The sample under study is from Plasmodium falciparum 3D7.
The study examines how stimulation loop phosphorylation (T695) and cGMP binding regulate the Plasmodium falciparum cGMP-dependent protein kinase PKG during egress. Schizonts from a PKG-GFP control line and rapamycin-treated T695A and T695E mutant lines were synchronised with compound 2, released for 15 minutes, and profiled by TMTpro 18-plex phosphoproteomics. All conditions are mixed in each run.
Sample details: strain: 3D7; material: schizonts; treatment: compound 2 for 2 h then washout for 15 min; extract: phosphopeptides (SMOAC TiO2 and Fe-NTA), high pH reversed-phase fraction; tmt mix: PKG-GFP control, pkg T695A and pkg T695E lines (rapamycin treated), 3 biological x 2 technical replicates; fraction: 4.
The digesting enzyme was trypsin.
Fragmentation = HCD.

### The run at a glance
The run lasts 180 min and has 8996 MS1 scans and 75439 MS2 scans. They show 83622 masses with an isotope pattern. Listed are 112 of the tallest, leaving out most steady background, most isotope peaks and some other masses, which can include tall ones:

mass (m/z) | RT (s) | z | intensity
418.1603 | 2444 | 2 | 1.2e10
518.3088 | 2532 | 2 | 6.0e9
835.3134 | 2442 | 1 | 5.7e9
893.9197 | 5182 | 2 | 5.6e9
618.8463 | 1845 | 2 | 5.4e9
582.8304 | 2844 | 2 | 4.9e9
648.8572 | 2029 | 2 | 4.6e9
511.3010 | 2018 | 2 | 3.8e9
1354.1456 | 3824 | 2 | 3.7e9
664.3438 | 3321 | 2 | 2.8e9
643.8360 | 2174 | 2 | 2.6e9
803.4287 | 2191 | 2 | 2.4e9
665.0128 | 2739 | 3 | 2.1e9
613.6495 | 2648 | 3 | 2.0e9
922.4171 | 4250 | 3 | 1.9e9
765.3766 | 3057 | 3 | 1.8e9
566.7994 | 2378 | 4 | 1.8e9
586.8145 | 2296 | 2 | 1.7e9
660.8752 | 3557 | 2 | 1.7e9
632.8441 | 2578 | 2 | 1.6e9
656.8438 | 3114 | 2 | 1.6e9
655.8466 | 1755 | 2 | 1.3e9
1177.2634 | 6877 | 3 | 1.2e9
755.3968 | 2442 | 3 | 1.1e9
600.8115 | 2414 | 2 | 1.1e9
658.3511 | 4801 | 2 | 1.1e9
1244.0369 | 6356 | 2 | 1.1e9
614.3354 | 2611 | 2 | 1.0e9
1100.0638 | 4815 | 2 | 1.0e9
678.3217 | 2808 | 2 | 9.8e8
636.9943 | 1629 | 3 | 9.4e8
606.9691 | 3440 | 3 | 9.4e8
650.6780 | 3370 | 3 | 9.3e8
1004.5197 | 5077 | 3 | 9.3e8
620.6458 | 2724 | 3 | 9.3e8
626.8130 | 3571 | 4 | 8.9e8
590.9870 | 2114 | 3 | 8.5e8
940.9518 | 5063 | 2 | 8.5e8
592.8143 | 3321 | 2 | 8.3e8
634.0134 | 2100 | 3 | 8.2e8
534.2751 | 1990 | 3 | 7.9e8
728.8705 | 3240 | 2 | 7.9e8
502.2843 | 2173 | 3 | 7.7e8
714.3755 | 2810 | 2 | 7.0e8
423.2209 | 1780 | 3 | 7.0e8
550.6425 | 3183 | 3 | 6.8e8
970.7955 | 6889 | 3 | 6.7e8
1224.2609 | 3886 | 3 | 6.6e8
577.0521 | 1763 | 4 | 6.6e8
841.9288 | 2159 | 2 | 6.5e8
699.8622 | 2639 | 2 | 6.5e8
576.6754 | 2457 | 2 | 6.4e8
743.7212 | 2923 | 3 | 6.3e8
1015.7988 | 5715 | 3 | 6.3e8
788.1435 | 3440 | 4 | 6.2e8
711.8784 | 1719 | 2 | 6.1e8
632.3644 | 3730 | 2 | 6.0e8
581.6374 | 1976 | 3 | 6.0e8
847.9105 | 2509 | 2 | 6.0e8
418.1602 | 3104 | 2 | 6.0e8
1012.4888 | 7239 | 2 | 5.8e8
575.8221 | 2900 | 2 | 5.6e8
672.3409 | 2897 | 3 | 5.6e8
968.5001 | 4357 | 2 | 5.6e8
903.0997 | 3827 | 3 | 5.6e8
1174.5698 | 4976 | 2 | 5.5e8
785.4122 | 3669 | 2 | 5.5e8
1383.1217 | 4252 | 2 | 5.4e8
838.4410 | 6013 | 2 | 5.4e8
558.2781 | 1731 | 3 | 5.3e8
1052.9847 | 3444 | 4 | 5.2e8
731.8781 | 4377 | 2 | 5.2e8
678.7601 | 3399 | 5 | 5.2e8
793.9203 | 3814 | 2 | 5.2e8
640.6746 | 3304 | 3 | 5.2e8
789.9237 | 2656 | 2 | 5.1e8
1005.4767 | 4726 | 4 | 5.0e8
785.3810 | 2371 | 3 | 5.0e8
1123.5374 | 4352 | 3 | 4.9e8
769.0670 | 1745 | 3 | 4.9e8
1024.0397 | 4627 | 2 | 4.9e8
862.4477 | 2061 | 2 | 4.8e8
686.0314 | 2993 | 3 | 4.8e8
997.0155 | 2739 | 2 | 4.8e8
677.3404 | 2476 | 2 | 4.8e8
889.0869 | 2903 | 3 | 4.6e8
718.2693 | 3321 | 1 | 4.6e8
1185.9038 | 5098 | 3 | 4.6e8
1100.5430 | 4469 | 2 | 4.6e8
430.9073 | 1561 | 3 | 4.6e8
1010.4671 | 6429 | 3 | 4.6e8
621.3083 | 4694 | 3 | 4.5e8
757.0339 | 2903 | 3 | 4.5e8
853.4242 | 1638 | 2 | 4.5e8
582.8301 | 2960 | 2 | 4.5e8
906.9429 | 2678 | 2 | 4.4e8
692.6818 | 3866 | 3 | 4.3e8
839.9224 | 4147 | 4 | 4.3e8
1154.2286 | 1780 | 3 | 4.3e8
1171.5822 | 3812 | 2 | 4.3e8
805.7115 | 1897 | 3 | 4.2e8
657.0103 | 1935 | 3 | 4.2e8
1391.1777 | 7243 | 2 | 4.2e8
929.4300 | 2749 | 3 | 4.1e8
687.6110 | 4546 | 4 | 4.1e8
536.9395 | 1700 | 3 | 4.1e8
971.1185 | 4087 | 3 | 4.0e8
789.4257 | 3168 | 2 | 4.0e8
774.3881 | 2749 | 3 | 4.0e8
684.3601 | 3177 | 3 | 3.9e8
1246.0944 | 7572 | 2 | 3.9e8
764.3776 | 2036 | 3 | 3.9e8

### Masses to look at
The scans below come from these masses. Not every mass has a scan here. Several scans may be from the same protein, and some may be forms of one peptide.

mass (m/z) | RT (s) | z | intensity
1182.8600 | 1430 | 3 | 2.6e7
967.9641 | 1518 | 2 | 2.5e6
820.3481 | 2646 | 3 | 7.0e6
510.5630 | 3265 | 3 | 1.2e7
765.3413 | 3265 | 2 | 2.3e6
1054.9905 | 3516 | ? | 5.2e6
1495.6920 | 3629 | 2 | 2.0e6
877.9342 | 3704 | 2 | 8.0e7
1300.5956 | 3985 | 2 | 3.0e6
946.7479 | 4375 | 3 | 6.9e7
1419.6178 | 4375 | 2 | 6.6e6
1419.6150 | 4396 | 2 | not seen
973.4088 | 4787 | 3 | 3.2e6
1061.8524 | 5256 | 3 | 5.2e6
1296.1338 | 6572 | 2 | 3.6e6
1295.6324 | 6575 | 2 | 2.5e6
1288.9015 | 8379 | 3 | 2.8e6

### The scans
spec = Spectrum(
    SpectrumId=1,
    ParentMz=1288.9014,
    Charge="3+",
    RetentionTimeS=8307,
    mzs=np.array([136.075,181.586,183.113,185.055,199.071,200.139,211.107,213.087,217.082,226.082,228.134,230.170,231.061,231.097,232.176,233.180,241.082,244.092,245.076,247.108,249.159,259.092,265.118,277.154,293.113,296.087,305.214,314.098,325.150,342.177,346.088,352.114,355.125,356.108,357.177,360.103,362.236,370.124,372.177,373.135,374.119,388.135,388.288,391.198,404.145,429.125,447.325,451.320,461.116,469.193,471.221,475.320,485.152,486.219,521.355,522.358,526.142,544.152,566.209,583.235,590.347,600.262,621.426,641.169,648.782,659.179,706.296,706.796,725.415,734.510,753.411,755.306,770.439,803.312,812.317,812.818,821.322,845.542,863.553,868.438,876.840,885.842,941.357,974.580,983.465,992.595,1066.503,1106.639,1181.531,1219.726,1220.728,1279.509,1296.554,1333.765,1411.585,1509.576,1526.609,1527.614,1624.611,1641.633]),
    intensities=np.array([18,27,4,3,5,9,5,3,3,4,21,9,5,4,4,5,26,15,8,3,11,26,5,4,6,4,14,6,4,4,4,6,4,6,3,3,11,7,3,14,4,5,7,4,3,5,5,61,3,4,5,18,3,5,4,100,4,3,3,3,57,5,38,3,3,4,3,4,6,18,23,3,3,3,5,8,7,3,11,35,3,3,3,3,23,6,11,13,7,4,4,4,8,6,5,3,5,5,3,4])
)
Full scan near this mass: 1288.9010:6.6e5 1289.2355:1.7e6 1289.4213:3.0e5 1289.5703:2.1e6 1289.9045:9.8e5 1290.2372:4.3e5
Putative peptide: (+304.21)-GLDYDDT(+79.97)DDDDDEEEEYINLNEELVAK(+304.21) - 0.99
Fragment matches:
mz,ion
451.320,y1+
522.358,y2+
621.426,y3+
734.510,y4+
863.553,y5+
992.595,y6+
1106.639,y7+
1219.726,y8+
1333.765,y9+
362.236,b1+
475.320,b2+
590.347,b3+
753.411,b4+
868.438,b5+
983.465,b6+
1279.509,b8+
845.542,y5-H2O+
974.580,y6-H2O+
1066.503,b7-H3PO4+
1181.531,b8-H3PO4+
1296.554,b9-H3PO4+
1411.585,b10-H3PO4+
1526.609,b11-H3PO4+
1641.633,b12-H3PO4+
447.325,a2+
725.415,a4+
200.139,int. IN-CO
217.082,int. DE-CO
226.082,int. NE-H2O
228.134,int. IN
231.061,int. DD
231.097,int. EE-CO
241.082,int. EE-H2O
244.092,int. NE
245.076,int. DE
249.159,int. YI-CO
259.092,int. EE
265.118,int. EY-CO
277.154,int. YI
293.113,int. EY
342.177,int. NLN
346.088,int. DDD
355.125,int. NEE-H2O
356.108,int. DEE-H2O
357.177,int. LNE
360.103,int. DDE
370.124,int. EEE-H2O
372.177,int. EEL
373.135,int. NEE
374.119,int. DEE
388.135,int. EEE
391.198,int. YIN
461.116,int. DDDD
471.221,int. NLNE
486.219,int. LNEE
136.075,imm Y
305.214,intact tag
1220.728,y8+ 13C
1527.614,b11-H3PO4+ 13C

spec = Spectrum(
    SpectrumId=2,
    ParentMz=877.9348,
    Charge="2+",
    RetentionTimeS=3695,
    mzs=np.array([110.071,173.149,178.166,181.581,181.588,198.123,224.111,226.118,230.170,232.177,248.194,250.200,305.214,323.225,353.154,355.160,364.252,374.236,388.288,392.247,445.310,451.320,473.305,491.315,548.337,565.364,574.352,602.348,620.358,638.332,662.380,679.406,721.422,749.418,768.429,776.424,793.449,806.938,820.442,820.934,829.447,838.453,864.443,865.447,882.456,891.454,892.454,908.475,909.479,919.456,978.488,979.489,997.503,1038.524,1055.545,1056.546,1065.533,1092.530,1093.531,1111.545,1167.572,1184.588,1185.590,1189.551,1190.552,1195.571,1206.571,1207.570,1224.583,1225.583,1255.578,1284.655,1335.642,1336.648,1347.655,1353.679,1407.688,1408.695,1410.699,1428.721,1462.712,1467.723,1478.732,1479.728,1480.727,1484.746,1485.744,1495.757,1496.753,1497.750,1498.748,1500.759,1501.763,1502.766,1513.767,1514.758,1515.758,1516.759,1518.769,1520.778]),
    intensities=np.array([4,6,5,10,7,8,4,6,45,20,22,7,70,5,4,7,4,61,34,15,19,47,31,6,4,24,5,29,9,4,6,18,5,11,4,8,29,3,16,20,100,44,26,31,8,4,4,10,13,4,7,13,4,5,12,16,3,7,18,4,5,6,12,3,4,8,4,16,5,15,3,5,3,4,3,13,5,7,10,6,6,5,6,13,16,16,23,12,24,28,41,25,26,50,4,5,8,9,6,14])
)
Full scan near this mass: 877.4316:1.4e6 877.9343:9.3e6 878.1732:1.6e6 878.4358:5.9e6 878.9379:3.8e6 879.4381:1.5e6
Putative peptide: (+304.21)-S(+79.97)VEFDNNNK(+304.21) - 0.99
Fragment matches:
mz,ion
451.320,y1+
565.364,y2+
679.406,y3+
793.449,y4+
908.475,y5+
1055.545,y6+
1184.588,y7+
548.337,y2-NH3+
662.380,y3-NH3+
776.424,y4-NH3+
891.454,y5-NH3+
1038.524,y6-NH3+
1167.572,y7-NH3+
473.305,b2-H3PO4+
602.348,b3-H3PO4+
749.418,b4-H3PO4+
864.443,b5-H3PO4+
978.488,b6-H3PO4+
1092.530,b7-H3PO4+
1206.571,b8-H3PO4+
305.214,intact tag
892.454,y5-NH3+ 13C

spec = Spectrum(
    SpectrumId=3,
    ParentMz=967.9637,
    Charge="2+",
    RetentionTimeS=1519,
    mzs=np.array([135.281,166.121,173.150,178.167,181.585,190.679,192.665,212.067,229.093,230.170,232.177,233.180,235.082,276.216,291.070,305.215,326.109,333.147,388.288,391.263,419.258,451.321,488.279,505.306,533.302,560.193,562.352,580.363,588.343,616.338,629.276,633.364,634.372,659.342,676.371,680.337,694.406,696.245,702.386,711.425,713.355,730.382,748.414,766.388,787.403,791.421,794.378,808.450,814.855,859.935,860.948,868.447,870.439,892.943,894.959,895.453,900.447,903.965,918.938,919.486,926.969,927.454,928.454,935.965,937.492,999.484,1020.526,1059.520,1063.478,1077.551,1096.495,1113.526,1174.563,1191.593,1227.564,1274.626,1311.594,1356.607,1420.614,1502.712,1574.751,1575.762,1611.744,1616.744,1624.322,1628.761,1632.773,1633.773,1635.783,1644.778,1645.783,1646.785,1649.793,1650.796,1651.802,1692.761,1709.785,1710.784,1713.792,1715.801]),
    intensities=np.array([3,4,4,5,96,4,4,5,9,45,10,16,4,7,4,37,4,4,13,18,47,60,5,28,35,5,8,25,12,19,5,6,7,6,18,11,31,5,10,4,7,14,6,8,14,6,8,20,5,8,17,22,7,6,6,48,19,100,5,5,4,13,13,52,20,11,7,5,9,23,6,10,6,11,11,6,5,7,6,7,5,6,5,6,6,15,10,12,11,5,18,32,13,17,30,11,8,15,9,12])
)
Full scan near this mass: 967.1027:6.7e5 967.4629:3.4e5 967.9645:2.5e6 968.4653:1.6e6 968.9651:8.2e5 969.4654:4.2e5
Putative peptide: (+304.21)-NNM(+15.99)NGM(+15.99)ENNEK(+304.21) - 0.99
Fragment matches:
mz,ion
451.321,y1+
580.363,y2+
694.406,y3+
808.450,y4+
937.492,y5+
419.258,b1+
533.302,b2+
680.337,b3+
794.378,b4+
562.352,y2-H2O+
791.421,y4-NH3+
919.486,y5-H2O+
1020.526,y6-CH4SO+
1077.551,y7-CH4SO+
1191.593,y8-CH4SO+
616.338,b3-CH4SO+
730.382,b4-CH4SO+
787.403,b5-CH4SO+
1063.478,b7-CH4SO+
1420.614,b10-CH4SO+
391.263,a1+
505.306,a2+
766.388,a4+
935.965,prec-CH4SO++
305.215,intact tag

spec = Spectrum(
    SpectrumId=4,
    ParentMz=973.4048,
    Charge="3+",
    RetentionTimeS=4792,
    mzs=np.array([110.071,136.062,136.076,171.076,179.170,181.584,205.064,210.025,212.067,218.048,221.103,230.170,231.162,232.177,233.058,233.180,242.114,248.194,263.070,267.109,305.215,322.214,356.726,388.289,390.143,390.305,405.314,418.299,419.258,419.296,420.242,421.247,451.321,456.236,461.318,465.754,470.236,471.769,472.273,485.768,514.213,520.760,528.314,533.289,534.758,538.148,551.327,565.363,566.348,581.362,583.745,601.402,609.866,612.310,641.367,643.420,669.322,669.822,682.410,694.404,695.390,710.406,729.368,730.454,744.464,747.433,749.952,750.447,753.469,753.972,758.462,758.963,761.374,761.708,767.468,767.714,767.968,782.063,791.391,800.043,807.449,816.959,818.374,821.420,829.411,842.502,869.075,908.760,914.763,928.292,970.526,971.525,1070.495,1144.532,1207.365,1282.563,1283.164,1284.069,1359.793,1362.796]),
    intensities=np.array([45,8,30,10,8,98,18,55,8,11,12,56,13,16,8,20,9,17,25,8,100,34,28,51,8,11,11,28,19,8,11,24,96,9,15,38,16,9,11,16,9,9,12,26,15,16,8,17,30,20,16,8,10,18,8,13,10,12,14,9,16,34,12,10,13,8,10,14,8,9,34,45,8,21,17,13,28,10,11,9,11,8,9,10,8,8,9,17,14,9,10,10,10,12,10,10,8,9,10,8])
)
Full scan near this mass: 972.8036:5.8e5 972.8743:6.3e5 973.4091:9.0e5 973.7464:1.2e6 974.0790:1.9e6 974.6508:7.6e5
Putative peptide: (+304.21)-LYEHT(+79.97)YEDNS(+79.97)DDNYEDK(+304.21) - 0.75 or (+304.21)-LYEHT(+79.97)YEDNSDDNY(+79.97)EDK(+304.21) - 0.15 or (+304.21)-LYEHT(+79.97)Y(+79.97)EDNSDDNYEDK(+304.21) - 0.05
Fragment matches, taking the likeliest candidate:
mz,ion
451.321,y1+
566.348,y2+
695.390,y3+
418.299,b1+
581.362,b2+
710.406,b3+
1070.495,y6-NH3+
465.754,b5-H3PO4++
669.322,b8-H3PO4++
390.305,a1+
682.410,a3+
110.071,imm H
136.076,imm Y
305.215,intact tag
669.822,b8-H3PO4++ 13C

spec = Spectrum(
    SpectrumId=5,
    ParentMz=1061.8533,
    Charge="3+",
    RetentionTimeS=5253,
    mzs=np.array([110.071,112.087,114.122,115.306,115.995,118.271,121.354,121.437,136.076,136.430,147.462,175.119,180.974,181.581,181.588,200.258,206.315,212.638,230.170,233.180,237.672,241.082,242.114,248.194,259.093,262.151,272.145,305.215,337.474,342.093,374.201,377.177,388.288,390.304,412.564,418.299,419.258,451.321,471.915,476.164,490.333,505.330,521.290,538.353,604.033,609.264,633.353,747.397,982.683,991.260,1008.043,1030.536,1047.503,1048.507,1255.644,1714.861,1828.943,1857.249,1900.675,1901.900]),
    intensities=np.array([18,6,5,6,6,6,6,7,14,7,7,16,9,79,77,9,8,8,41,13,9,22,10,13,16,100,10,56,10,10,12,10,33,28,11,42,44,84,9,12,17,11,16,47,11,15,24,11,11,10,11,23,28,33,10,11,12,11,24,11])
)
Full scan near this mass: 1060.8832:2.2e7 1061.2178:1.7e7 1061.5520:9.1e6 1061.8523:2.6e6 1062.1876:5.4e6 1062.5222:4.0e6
Putative peptide: (+304.21)-NVDNNADLVNGDVEGLTK(+304.21)YS(+79.97)DSR - 0.85 or anything else - 0.15
Fragment matches:
mz,ion
175.119,y1+
262.151,y2+
377.177,y3+
419.258,b1+
633.353,b3+
747.397,b4+
1047.503,b7+
609.264,y5-H3PO4+
521.290,y6-H3PO4++
490.333,a2+
112.087,imm R-NH3
136.076,imm Y
305.215,intact tag
1048.507,b7+ 13C

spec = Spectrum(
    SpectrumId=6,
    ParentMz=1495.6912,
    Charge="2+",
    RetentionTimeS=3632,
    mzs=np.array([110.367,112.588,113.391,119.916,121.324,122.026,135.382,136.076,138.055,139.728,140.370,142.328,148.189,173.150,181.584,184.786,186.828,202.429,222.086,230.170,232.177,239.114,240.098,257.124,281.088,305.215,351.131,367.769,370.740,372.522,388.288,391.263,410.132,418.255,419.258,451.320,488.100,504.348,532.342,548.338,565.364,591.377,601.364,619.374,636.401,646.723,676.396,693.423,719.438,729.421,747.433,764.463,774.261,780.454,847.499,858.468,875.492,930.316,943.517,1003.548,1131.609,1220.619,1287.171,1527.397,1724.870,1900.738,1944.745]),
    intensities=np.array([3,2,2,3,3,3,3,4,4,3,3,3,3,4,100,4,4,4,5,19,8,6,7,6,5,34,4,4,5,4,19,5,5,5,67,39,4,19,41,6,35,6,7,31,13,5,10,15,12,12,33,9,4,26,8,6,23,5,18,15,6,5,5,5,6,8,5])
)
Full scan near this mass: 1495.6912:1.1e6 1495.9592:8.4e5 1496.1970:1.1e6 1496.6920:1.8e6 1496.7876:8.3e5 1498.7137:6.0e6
Putative peptide: (+304.21)-NLSQQQQS(+79.97)NDENNYYSQNK(+304.21) - 0.98
Fragment matches:
mz,ion
451.320,y1+
565.364,y2+
693.423,y3+
780.454,y4+
943.517,y5+
1220.619,y7+
419.258,b1+
532.342,b2+
619.374,b3+
747.433,b4+
875.492,b5+
1003.548,b6+
1131.609,b7+
548.338,y2-NH3+
676.396,y3-NH3+
601.364,b3-H2O+
729.421,b4-H2O+
858.468,b5-NH3+
391.263,a1+
504.348,a2+
591.377,a3+
719.438,a4+
847.499,a5+
257.124,int. QQ
136.076,imm Y
305.215,intact tag

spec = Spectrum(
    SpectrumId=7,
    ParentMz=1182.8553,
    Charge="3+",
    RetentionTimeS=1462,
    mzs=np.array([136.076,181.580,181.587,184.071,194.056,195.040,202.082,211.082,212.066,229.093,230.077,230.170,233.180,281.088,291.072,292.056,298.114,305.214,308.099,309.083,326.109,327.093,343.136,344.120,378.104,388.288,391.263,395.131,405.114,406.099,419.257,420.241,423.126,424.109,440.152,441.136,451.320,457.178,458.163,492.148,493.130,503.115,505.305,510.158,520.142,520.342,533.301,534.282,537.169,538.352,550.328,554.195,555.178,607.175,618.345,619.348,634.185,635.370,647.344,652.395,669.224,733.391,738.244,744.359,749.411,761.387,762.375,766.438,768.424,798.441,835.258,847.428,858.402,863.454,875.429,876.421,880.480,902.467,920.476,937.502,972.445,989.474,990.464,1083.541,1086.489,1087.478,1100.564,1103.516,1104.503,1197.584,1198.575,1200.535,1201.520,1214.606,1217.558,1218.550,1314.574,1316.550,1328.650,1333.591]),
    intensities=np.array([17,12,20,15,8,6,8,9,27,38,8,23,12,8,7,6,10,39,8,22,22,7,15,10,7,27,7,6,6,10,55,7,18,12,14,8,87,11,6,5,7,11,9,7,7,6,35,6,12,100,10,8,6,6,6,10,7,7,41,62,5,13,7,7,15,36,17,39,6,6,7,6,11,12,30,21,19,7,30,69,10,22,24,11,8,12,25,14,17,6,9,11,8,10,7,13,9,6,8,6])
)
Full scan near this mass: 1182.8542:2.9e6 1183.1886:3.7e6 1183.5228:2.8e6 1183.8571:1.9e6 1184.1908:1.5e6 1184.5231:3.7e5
Putative peptide: (+304.21)-NNNNNNNIDNT(+79.97)ELNGMIEEDT(+79.97)GNSK(+304.21) - 0.85 or anything else - 0.15
Fragment matches:
mz,ion
451.320,y1+
538.352,y2+
652.395,y3+
419.257,b1+
533.301,b2+
647.344,b3+
761.387,b4+
875.429,b5+
989.474,b6+
1103.516,b7+
520.342,y2-H2O+
635.370,y3-NH3+
847.428,y13-H3PO4++
744.359,b4-NH3+
858.402,b5-NH3+
972.445,b6-NH3+
1086.489,b7-NH3+
391.263,a1+
505.305,a2+
619.348,a3+
733.391,a4+
343.136,int. NNN
457.178,int. NNNN
305.214,intact tag

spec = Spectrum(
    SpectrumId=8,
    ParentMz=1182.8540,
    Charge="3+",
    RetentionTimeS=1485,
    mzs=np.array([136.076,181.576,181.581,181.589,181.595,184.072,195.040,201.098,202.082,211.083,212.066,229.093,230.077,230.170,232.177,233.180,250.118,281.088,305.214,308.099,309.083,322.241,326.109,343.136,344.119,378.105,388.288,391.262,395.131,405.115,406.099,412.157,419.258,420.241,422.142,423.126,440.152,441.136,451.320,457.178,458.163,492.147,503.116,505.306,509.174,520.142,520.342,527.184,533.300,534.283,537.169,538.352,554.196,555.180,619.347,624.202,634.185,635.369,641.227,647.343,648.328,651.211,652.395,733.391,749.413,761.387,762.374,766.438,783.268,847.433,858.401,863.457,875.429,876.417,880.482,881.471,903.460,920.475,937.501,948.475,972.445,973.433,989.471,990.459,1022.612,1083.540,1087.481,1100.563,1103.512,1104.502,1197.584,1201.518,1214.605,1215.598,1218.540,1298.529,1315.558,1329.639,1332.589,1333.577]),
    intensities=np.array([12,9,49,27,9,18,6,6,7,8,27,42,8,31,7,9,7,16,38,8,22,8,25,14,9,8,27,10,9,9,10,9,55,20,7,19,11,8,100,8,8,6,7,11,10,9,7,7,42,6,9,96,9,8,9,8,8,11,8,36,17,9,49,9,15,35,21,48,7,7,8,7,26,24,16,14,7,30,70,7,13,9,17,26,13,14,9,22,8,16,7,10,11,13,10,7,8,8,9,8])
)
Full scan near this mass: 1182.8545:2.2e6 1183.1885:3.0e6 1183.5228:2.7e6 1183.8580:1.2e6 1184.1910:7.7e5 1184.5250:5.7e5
The same precursor as scan 7 and at about the same time. Shared peaks include scan 7's b3+, b4+, b5+, b6+, b7+, y1+, y2+ and y3+.
Putative peptide: (+304.21)-NNNNNNNIDNT(+79.97)ELNGMIEEDT(+79.97)GNSK(+304.21) - 0.90
Fragment matches:
mz,ion
451.320,y1+
538.352,y2+
652.395,y3+
419.258,b1+
533.300,b2+
647.343,b3+
761.387,b4+
875.429,b5+
989.471,b6+
1103.512,b7+
520.342,y2-H2O+
635.369,y3-NH3+
858.401,b5-NH3+
972.445,b6-NH3+
391.262,a1+
505.306,a2+
619.347,a3+
733.391,a4+
847.433,a5+
343.136,int. NNN
457.178,int. NNNN
305.214,intact tag

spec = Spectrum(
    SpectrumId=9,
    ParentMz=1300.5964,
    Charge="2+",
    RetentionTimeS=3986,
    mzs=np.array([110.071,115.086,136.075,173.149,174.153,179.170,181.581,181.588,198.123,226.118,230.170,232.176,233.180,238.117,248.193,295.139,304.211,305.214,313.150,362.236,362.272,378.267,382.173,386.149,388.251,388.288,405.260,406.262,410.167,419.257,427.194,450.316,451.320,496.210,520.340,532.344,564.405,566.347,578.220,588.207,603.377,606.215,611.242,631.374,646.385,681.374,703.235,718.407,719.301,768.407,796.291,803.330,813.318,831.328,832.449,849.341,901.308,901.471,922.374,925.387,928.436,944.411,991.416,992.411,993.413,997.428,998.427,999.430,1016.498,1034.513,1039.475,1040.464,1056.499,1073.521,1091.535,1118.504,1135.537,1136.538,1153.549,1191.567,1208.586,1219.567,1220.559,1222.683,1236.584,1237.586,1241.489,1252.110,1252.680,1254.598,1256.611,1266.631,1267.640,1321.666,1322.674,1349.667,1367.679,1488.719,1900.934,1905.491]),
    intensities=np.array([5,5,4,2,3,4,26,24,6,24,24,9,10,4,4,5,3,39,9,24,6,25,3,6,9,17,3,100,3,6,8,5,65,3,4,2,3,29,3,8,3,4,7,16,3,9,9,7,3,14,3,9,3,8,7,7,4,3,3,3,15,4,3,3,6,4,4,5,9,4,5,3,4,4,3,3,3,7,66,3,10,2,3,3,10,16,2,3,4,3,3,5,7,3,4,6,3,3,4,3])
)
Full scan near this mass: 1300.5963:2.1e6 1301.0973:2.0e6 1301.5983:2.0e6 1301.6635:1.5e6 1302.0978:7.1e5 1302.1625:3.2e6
Putative peptide: (+304.21)-TPQSNS(+79.97)DGYIPQC(+57.02)SDDK(+304.21) - 0.99
Fragment matches:
mz,ion
451.320,y1+
566.347,y2+
681.374,y3+
768.407,y4+
928.436,y5+
1056.499,y6+
1153.549,y7+
1266.631,y8+
406.262,b1+
631.374,b3+
718.407,b4+
832.449,b5+
1039.475,y6-NH3+
1135.537,y7-H2O+
901.471,b6-H3PO4+
1016.498,b7-H3PO4+
1073.521,b8-H3PO4+
1236.584,b9-H3PO4+
1349.667,b10-H3PO4+
378.267,a1+
603.377,a3+
198.123,int. PQ-CO
226.118,int. PQ
295.139,int. PQS-H2O
313.150,int. PQS
386.149,int. PQC(+57.02)
427.194,int. PQSN
588.207,int. PQC(+57.02)SD
703.235,int. PQC(+57.02)SDD
136.075,imm Y
305.214,intact tag
1267.640,y8+ 13C

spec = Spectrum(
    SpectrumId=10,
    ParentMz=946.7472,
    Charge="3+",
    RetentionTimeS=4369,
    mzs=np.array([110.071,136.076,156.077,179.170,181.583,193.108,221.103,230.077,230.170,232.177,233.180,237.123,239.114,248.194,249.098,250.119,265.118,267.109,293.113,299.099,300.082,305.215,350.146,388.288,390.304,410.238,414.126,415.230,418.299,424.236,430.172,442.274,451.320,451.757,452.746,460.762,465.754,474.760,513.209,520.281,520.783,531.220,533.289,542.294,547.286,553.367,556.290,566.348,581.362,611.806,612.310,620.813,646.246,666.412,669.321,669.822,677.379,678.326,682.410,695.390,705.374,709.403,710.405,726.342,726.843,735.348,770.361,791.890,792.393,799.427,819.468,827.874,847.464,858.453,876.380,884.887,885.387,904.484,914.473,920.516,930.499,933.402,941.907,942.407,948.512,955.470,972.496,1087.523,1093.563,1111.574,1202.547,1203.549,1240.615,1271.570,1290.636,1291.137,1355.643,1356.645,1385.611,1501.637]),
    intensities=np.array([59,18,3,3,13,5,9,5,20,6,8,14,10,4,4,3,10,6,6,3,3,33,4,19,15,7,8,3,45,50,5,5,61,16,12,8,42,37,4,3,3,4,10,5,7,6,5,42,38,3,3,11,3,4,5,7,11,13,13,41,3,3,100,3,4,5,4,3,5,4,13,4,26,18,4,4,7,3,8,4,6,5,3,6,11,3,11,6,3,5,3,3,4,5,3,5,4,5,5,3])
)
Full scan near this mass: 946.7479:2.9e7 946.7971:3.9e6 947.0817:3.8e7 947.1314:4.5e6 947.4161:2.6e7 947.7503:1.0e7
Putative peptide: (+304.21)-LYEHTYEDNS(+79.97)DDNYEDK(+304.21) - 0.99
Fragment matches:
mz,ion
451.320,y1+
566.348,y2+
695.390,y3+
858.453,y4+
972.496,y5+
1087.523,y6+
1202.547,y7+
418.299,b1+
581.362,b2+
710.405,b3+
847.464,b4+
424.236,b4++
948.512,b5+
474.760,b5++
1111.574,b6+
556.290,b6++
1240.615,b7+
620.813,b7++
1355.643,b8+
678.326,b8++
735.348,b9++
677.379,y3-H2O+
955.470,y5-NH3+
1271.570,y8-H3PO4+
1385.611,y9-H3PO4+
415.230,b4-H2O++
930.499,b5-H2O+
465.754,b5-H2O++
1093.563,b6-H2O+
547.286,b6-H2O++
611.806,b7-H2O++
669.321,b8-H2O++
726.342,b9-H2O++
884.887,b12-H3PO4++
941.907,b13-H3PO4++
390.304,a1+
553.367,a2+
682.410,a3+
819.468,a4+
920.516,a5+
221.103,int. HT-H2O
230.077,int. DN
237.123,int. TY-CO
239.114,int. HT
249.098,int. EH-H2O
265.118,int. TY
267.109,int. EH
293.113,int. YE
430.172,int. YEH
531.220,int. YEHT
110.071,imm H
136.076,imm Y
305.215,intact tag
612.310,b7-H2O++ 13C
669.822,b8-H2O++ 13C
726.843,b9-H2O++ 13C
885.387,b12-H3PO4++ 13C
942.407,b13-H3PO4++ 13C
1203.549,y7+ 13C
1356.645,b8+ 13C

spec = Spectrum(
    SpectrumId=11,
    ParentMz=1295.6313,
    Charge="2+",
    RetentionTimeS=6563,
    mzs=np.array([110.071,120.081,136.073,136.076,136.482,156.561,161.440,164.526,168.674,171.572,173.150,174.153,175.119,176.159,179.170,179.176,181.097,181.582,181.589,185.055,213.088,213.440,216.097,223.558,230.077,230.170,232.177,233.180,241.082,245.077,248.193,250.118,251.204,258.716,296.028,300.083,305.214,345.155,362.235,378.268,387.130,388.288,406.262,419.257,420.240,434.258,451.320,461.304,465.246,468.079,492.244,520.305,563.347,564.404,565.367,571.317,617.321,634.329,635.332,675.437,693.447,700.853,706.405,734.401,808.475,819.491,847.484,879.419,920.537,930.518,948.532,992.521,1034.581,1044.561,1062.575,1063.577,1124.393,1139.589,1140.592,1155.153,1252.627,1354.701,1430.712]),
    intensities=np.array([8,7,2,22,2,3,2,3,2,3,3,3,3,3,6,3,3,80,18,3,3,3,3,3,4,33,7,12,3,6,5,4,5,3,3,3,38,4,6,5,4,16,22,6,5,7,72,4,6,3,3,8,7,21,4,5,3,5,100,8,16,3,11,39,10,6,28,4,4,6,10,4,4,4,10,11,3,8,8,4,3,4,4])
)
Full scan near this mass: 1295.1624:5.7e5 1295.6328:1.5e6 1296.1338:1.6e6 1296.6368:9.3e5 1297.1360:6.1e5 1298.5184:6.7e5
Putative peptide: (+304.21)-TNDVLTNYQFS(+79.97)DDEIK(+304.21) - 0.99
Fragment matches:
mz,ion
451.320,y1+
564.404,y2+
693.447,y3+
808.475,y4+
406.262,b1+
520.305,b2+
635.332,b3+
734.401,b4+
847.484,b5+
948.532,b6+
1062.575,b7+
675.437,y3-H2O+
992.521,y6-H3PO4+
1139.589,y7-H3PO4+
634.329,y8-H3PO4++
1430.712,y9-H3PO4+
617.321,b3-H2O+
930.518,b6-H2O+
1044.561,b7-H2O+
378.268,a1+
706.405,a4+
819.491,a5+
920.537,a6+
1034.581,a7+
216.097,int. TN
230.077,int. ND
245.077,int. DE
492.244,int. LTNY
120.081,imm F
136.076,imm Y
305.214,intact tag
1063.577,b7+ 13C
1140.592,y7-H3PO4+ 13C

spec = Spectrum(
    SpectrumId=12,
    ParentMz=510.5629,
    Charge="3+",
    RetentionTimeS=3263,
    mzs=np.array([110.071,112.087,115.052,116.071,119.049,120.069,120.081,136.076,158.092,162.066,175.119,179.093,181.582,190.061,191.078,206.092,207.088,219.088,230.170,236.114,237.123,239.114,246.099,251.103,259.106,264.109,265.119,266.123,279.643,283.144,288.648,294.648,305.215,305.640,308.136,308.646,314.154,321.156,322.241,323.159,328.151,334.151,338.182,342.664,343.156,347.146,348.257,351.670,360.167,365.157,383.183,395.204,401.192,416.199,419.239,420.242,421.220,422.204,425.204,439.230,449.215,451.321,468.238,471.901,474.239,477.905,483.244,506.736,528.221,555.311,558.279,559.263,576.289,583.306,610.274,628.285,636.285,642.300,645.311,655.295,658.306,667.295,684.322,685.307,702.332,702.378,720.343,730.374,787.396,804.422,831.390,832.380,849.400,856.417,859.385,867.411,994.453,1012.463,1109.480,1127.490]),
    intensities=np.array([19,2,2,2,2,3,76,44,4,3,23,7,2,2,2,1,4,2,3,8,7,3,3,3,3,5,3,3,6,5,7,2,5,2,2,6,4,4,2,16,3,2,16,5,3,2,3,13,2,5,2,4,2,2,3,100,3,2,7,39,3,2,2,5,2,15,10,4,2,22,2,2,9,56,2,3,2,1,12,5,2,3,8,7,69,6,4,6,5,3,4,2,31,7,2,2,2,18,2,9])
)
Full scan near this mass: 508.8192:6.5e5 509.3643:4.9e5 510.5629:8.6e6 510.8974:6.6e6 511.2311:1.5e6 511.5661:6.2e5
Putative peptide: (+304.21)-DYFGS(+79.97)HTYR - 0.99
Fragment matches:
mz,ion
175.119,y1+
338.182,y2+
439.230,y3+
576.289,y4+
288.648,y4++
420.242,b1+
583.306,b2+
730.374,b3+
787.396,b4+
158.092,y1-NH3+
321.156,y2-NH3+
421.220,y3-H2O+
422.204,y3-NH3+
558.279,y4-H2O+
559.263,y4-NH3+
279.643,y4-H2O++
645.311,y5-H3PO4+
323.159,y5-H3PO4++
702.332,y6-H3PO4+
351.670,y6-H3PO4++
849.400,y7-H3PO4+
425.204,y7-H3PO4++
1012.463,y8-H3PO4+
506.736,y8-H3PO4++
856.417,b5-H3PO4+
555.311,a2+
702.378,a3+
477.905,prec-H3PO4+++
237.123,int. TY-CO
239.114,int. HT
265.119,int. TY
110.071,imm H
112.087,imm R-NH3
120.081,imm F
136.076,imm Y
305.215,intact tag

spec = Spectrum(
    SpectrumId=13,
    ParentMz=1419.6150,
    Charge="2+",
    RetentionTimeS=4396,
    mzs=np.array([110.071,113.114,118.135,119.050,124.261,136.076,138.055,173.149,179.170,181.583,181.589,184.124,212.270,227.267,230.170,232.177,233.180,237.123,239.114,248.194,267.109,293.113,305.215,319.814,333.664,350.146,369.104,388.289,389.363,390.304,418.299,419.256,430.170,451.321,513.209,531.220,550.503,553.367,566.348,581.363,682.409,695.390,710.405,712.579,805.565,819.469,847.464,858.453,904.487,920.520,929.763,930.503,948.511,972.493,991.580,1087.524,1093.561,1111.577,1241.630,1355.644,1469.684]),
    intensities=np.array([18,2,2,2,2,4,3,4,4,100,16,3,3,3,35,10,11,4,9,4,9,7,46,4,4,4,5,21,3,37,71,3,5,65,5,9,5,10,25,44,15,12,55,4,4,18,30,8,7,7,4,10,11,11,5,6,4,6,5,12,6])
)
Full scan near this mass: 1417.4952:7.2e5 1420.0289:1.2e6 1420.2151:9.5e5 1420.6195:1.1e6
The same neutral mass as scan 10, in a different charge state and at about the same time. The peaks in common include that scan's b6+, b8+, y1+, y2+, y3+, y4+, y5+ and y6+.
Putative peptide: (+304.21)-LYEHTYEDNS(+79.97)DDNYEDK(+304.21) - 0.99
Fragment matches:
mz,ion
451.321,y1+
566.348,y2+
695.390,y3+
858.453,y4+
972.493,y5+
1087.524,y6+
418.299,b1+
581.363,b2+
710.405,b3+
847.464,b4+
948.511,b5+
1111.577,b6+
1355.644,b8+
1469.684,b9+
930.503,b5-H2O+
1093.561,b6-H2O+
390.304,a1+
553.367,a2+
682.409,a3+
819.469,a4+
920.520,a5+
239.114,int. HT
267.109,int. EH
293.113,int. YE
430.170,int. YEH
531.220,int. YEHT
110.071,imm H
136.076,imm Y
305.215,intact tag

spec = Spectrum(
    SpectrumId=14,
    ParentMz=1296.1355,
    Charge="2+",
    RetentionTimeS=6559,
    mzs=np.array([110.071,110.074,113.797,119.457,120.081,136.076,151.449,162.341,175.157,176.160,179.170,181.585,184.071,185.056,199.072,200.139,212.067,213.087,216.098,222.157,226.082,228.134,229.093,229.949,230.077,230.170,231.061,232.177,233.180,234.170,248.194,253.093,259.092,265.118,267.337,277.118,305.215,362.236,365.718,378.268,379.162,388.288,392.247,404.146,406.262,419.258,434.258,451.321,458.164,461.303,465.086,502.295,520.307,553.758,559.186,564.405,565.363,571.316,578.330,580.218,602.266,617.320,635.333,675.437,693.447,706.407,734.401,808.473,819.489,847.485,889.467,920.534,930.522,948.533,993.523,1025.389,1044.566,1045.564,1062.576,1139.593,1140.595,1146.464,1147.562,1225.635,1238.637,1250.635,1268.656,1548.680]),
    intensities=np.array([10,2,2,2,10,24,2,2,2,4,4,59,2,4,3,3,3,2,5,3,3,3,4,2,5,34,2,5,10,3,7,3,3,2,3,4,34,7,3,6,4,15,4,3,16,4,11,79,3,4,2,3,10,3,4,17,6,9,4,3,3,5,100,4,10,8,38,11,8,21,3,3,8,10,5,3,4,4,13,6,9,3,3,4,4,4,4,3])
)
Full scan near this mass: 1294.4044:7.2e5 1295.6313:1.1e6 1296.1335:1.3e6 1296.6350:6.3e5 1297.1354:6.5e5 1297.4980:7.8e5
Putative peptide: (+304.21)-TNDVLTNYQFS(+79.97)DDEIK(+304.21) isolated at M+1 - 0.98
Fragment matches:
mz,ion
451.321,y1+
564.405,y2+
693.447,y3+
808.473,y4+
406.262,b1+
520.307,b2+
635.333,b3+
734.401,b4+
847.485,b5+
948.533,b6+
1062.576,b7+
1225.635,b8+
675.437,y3-H2O+
1139.593,y7-H3PO4+
502.295,b2-H2O+
617.320,b3-H2O+
930.522,b6-H2O+
1044.566,b7-H2O+
378.268,a1+
706.407,a4+
819.489,a5+
920.534,a6+
216.098,int. TN
230.077,int. ND
231.061,int. DD
379.162,int. TNY
120.081,imm F
136.076,imm Y
305.215,intact tag
1045.564,b7-H2O+ 13C
1140.595,y7-H3PO4+ 13C

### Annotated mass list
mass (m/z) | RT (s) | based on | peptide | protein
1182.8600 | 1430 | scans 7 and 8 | (+304.21)-NNNNNNNIDNT(+79.97)ELNGMIEEDT(+79.97)GNSK(+304.21) | Tudor staphylococcal nuclease (Q8II01)
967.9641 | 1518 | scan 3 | (+304.21)-NNM(+15.99)NGM(+15.99)ENNEK(+304.21) | Tudor staphylococcal nuclease (Q8II01)
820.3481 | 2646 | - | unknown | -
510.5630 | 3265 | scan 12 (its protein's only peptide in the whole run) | (+304.21)-DYFGS(+79.97)HTYR | 6-phosphogluconate dehydrogenase, decarboxylating (Q8IKT2) (rests on one peptide)
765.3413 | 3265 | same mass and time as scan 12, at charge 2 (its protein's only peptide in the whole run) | (+304.21)-DYFGS(+79.97)HTYR | 6-phosphogluconate dehydrogenase, decarboxylating (Q8IKT2) (rests on one peptide)
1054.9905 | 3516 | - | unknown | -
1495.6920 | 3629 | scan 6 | (+304.21)-NLSQQQQS(+79.97)NDENNYYSQNK(+304.21) | RNA helicase (Q8IJ90)
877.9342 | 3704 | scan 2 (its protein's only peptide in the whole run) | (+304.21)-S(+79.97)VEFDNNNK(+304.21) | GTPase-activating protein, putative (Q8IAP4) (rests on one peptide)
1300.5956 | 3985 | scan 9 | (+304.21)-TPQSNS(+79.97)DGYIPQC(+57.02)SDDK(+304.21) | Tudor staphylococcal nuclease (Q8II01)
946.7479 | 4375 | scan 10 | (+304.21)-LYEHTYEDNS(+79.97)DDNYEDK(+304.21) | Splicing factor 3A subunit 1, putative (Q8IK93)
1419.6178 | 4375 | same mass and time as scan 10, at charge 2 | (+304.21)-LYEHTYEDNS(+79.97)DDNYEDK(+304.21) | Splicing factor 3A subunit 1, putative (Q8IK93)
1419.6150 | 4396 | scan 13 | (+304.21)-LYEHTYEDNS(+79.97)DDNYEDK(+304.21) | Splicing factor 3A subunit 1, putative (Q8IK93)
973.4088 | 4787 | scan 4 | (+304.21)-LYEHT(+79.97)YEDNS(+79.97)DDNYEDK(+304.21) (site uncertain) | Splicing factor 3A subunit 1, putative (Q8IK93)
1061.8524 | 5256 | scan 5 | (+304.21)-NVDNNADLVNGDVEGLTK(+304.21)YS(+79.97)DSR | Splicing factor 3A subunit 1, putative (Q8IK93)
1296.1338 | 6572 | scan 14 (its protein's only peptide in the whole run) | (+304.21)-TNDVLTNYQFS(+79.97)DDEIK(+304.21) isolated at M+1 | Uncharacterized protein (C6KTD6) (rests on one peptide)
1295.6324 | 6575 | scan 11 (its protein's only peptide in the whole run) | (+304.21)-TNDVLTNYQFS(+79.97)DDEIK(+304.21) | Uncharacterized protein (C6KTD6) (rests on one peptide)
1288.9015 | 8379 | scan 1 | (+304.21)-GLDYDDT(+79.97)DDDDDEEEEYINLNEELVAK(+304.21) | Tudor staphylococcal nuclease (Q8II01)

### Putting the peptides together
- Scans 1, 3, 7, 8 and 9: 4 peptides of Tudor staphylococcal nuclease (PF3D7_1136300, Q8II01). These scans cover residues 227-251, 478-494, 589-615 and 737-747 of its 1098 residues.
- Scans 4, 5, 10 and 13: 2 peptides of Splicing factor 3A subunit 1, putative (PF3D7_1474500, Q8IK93). These scans cover residues 444-460 and 486-508 of its 701 residues.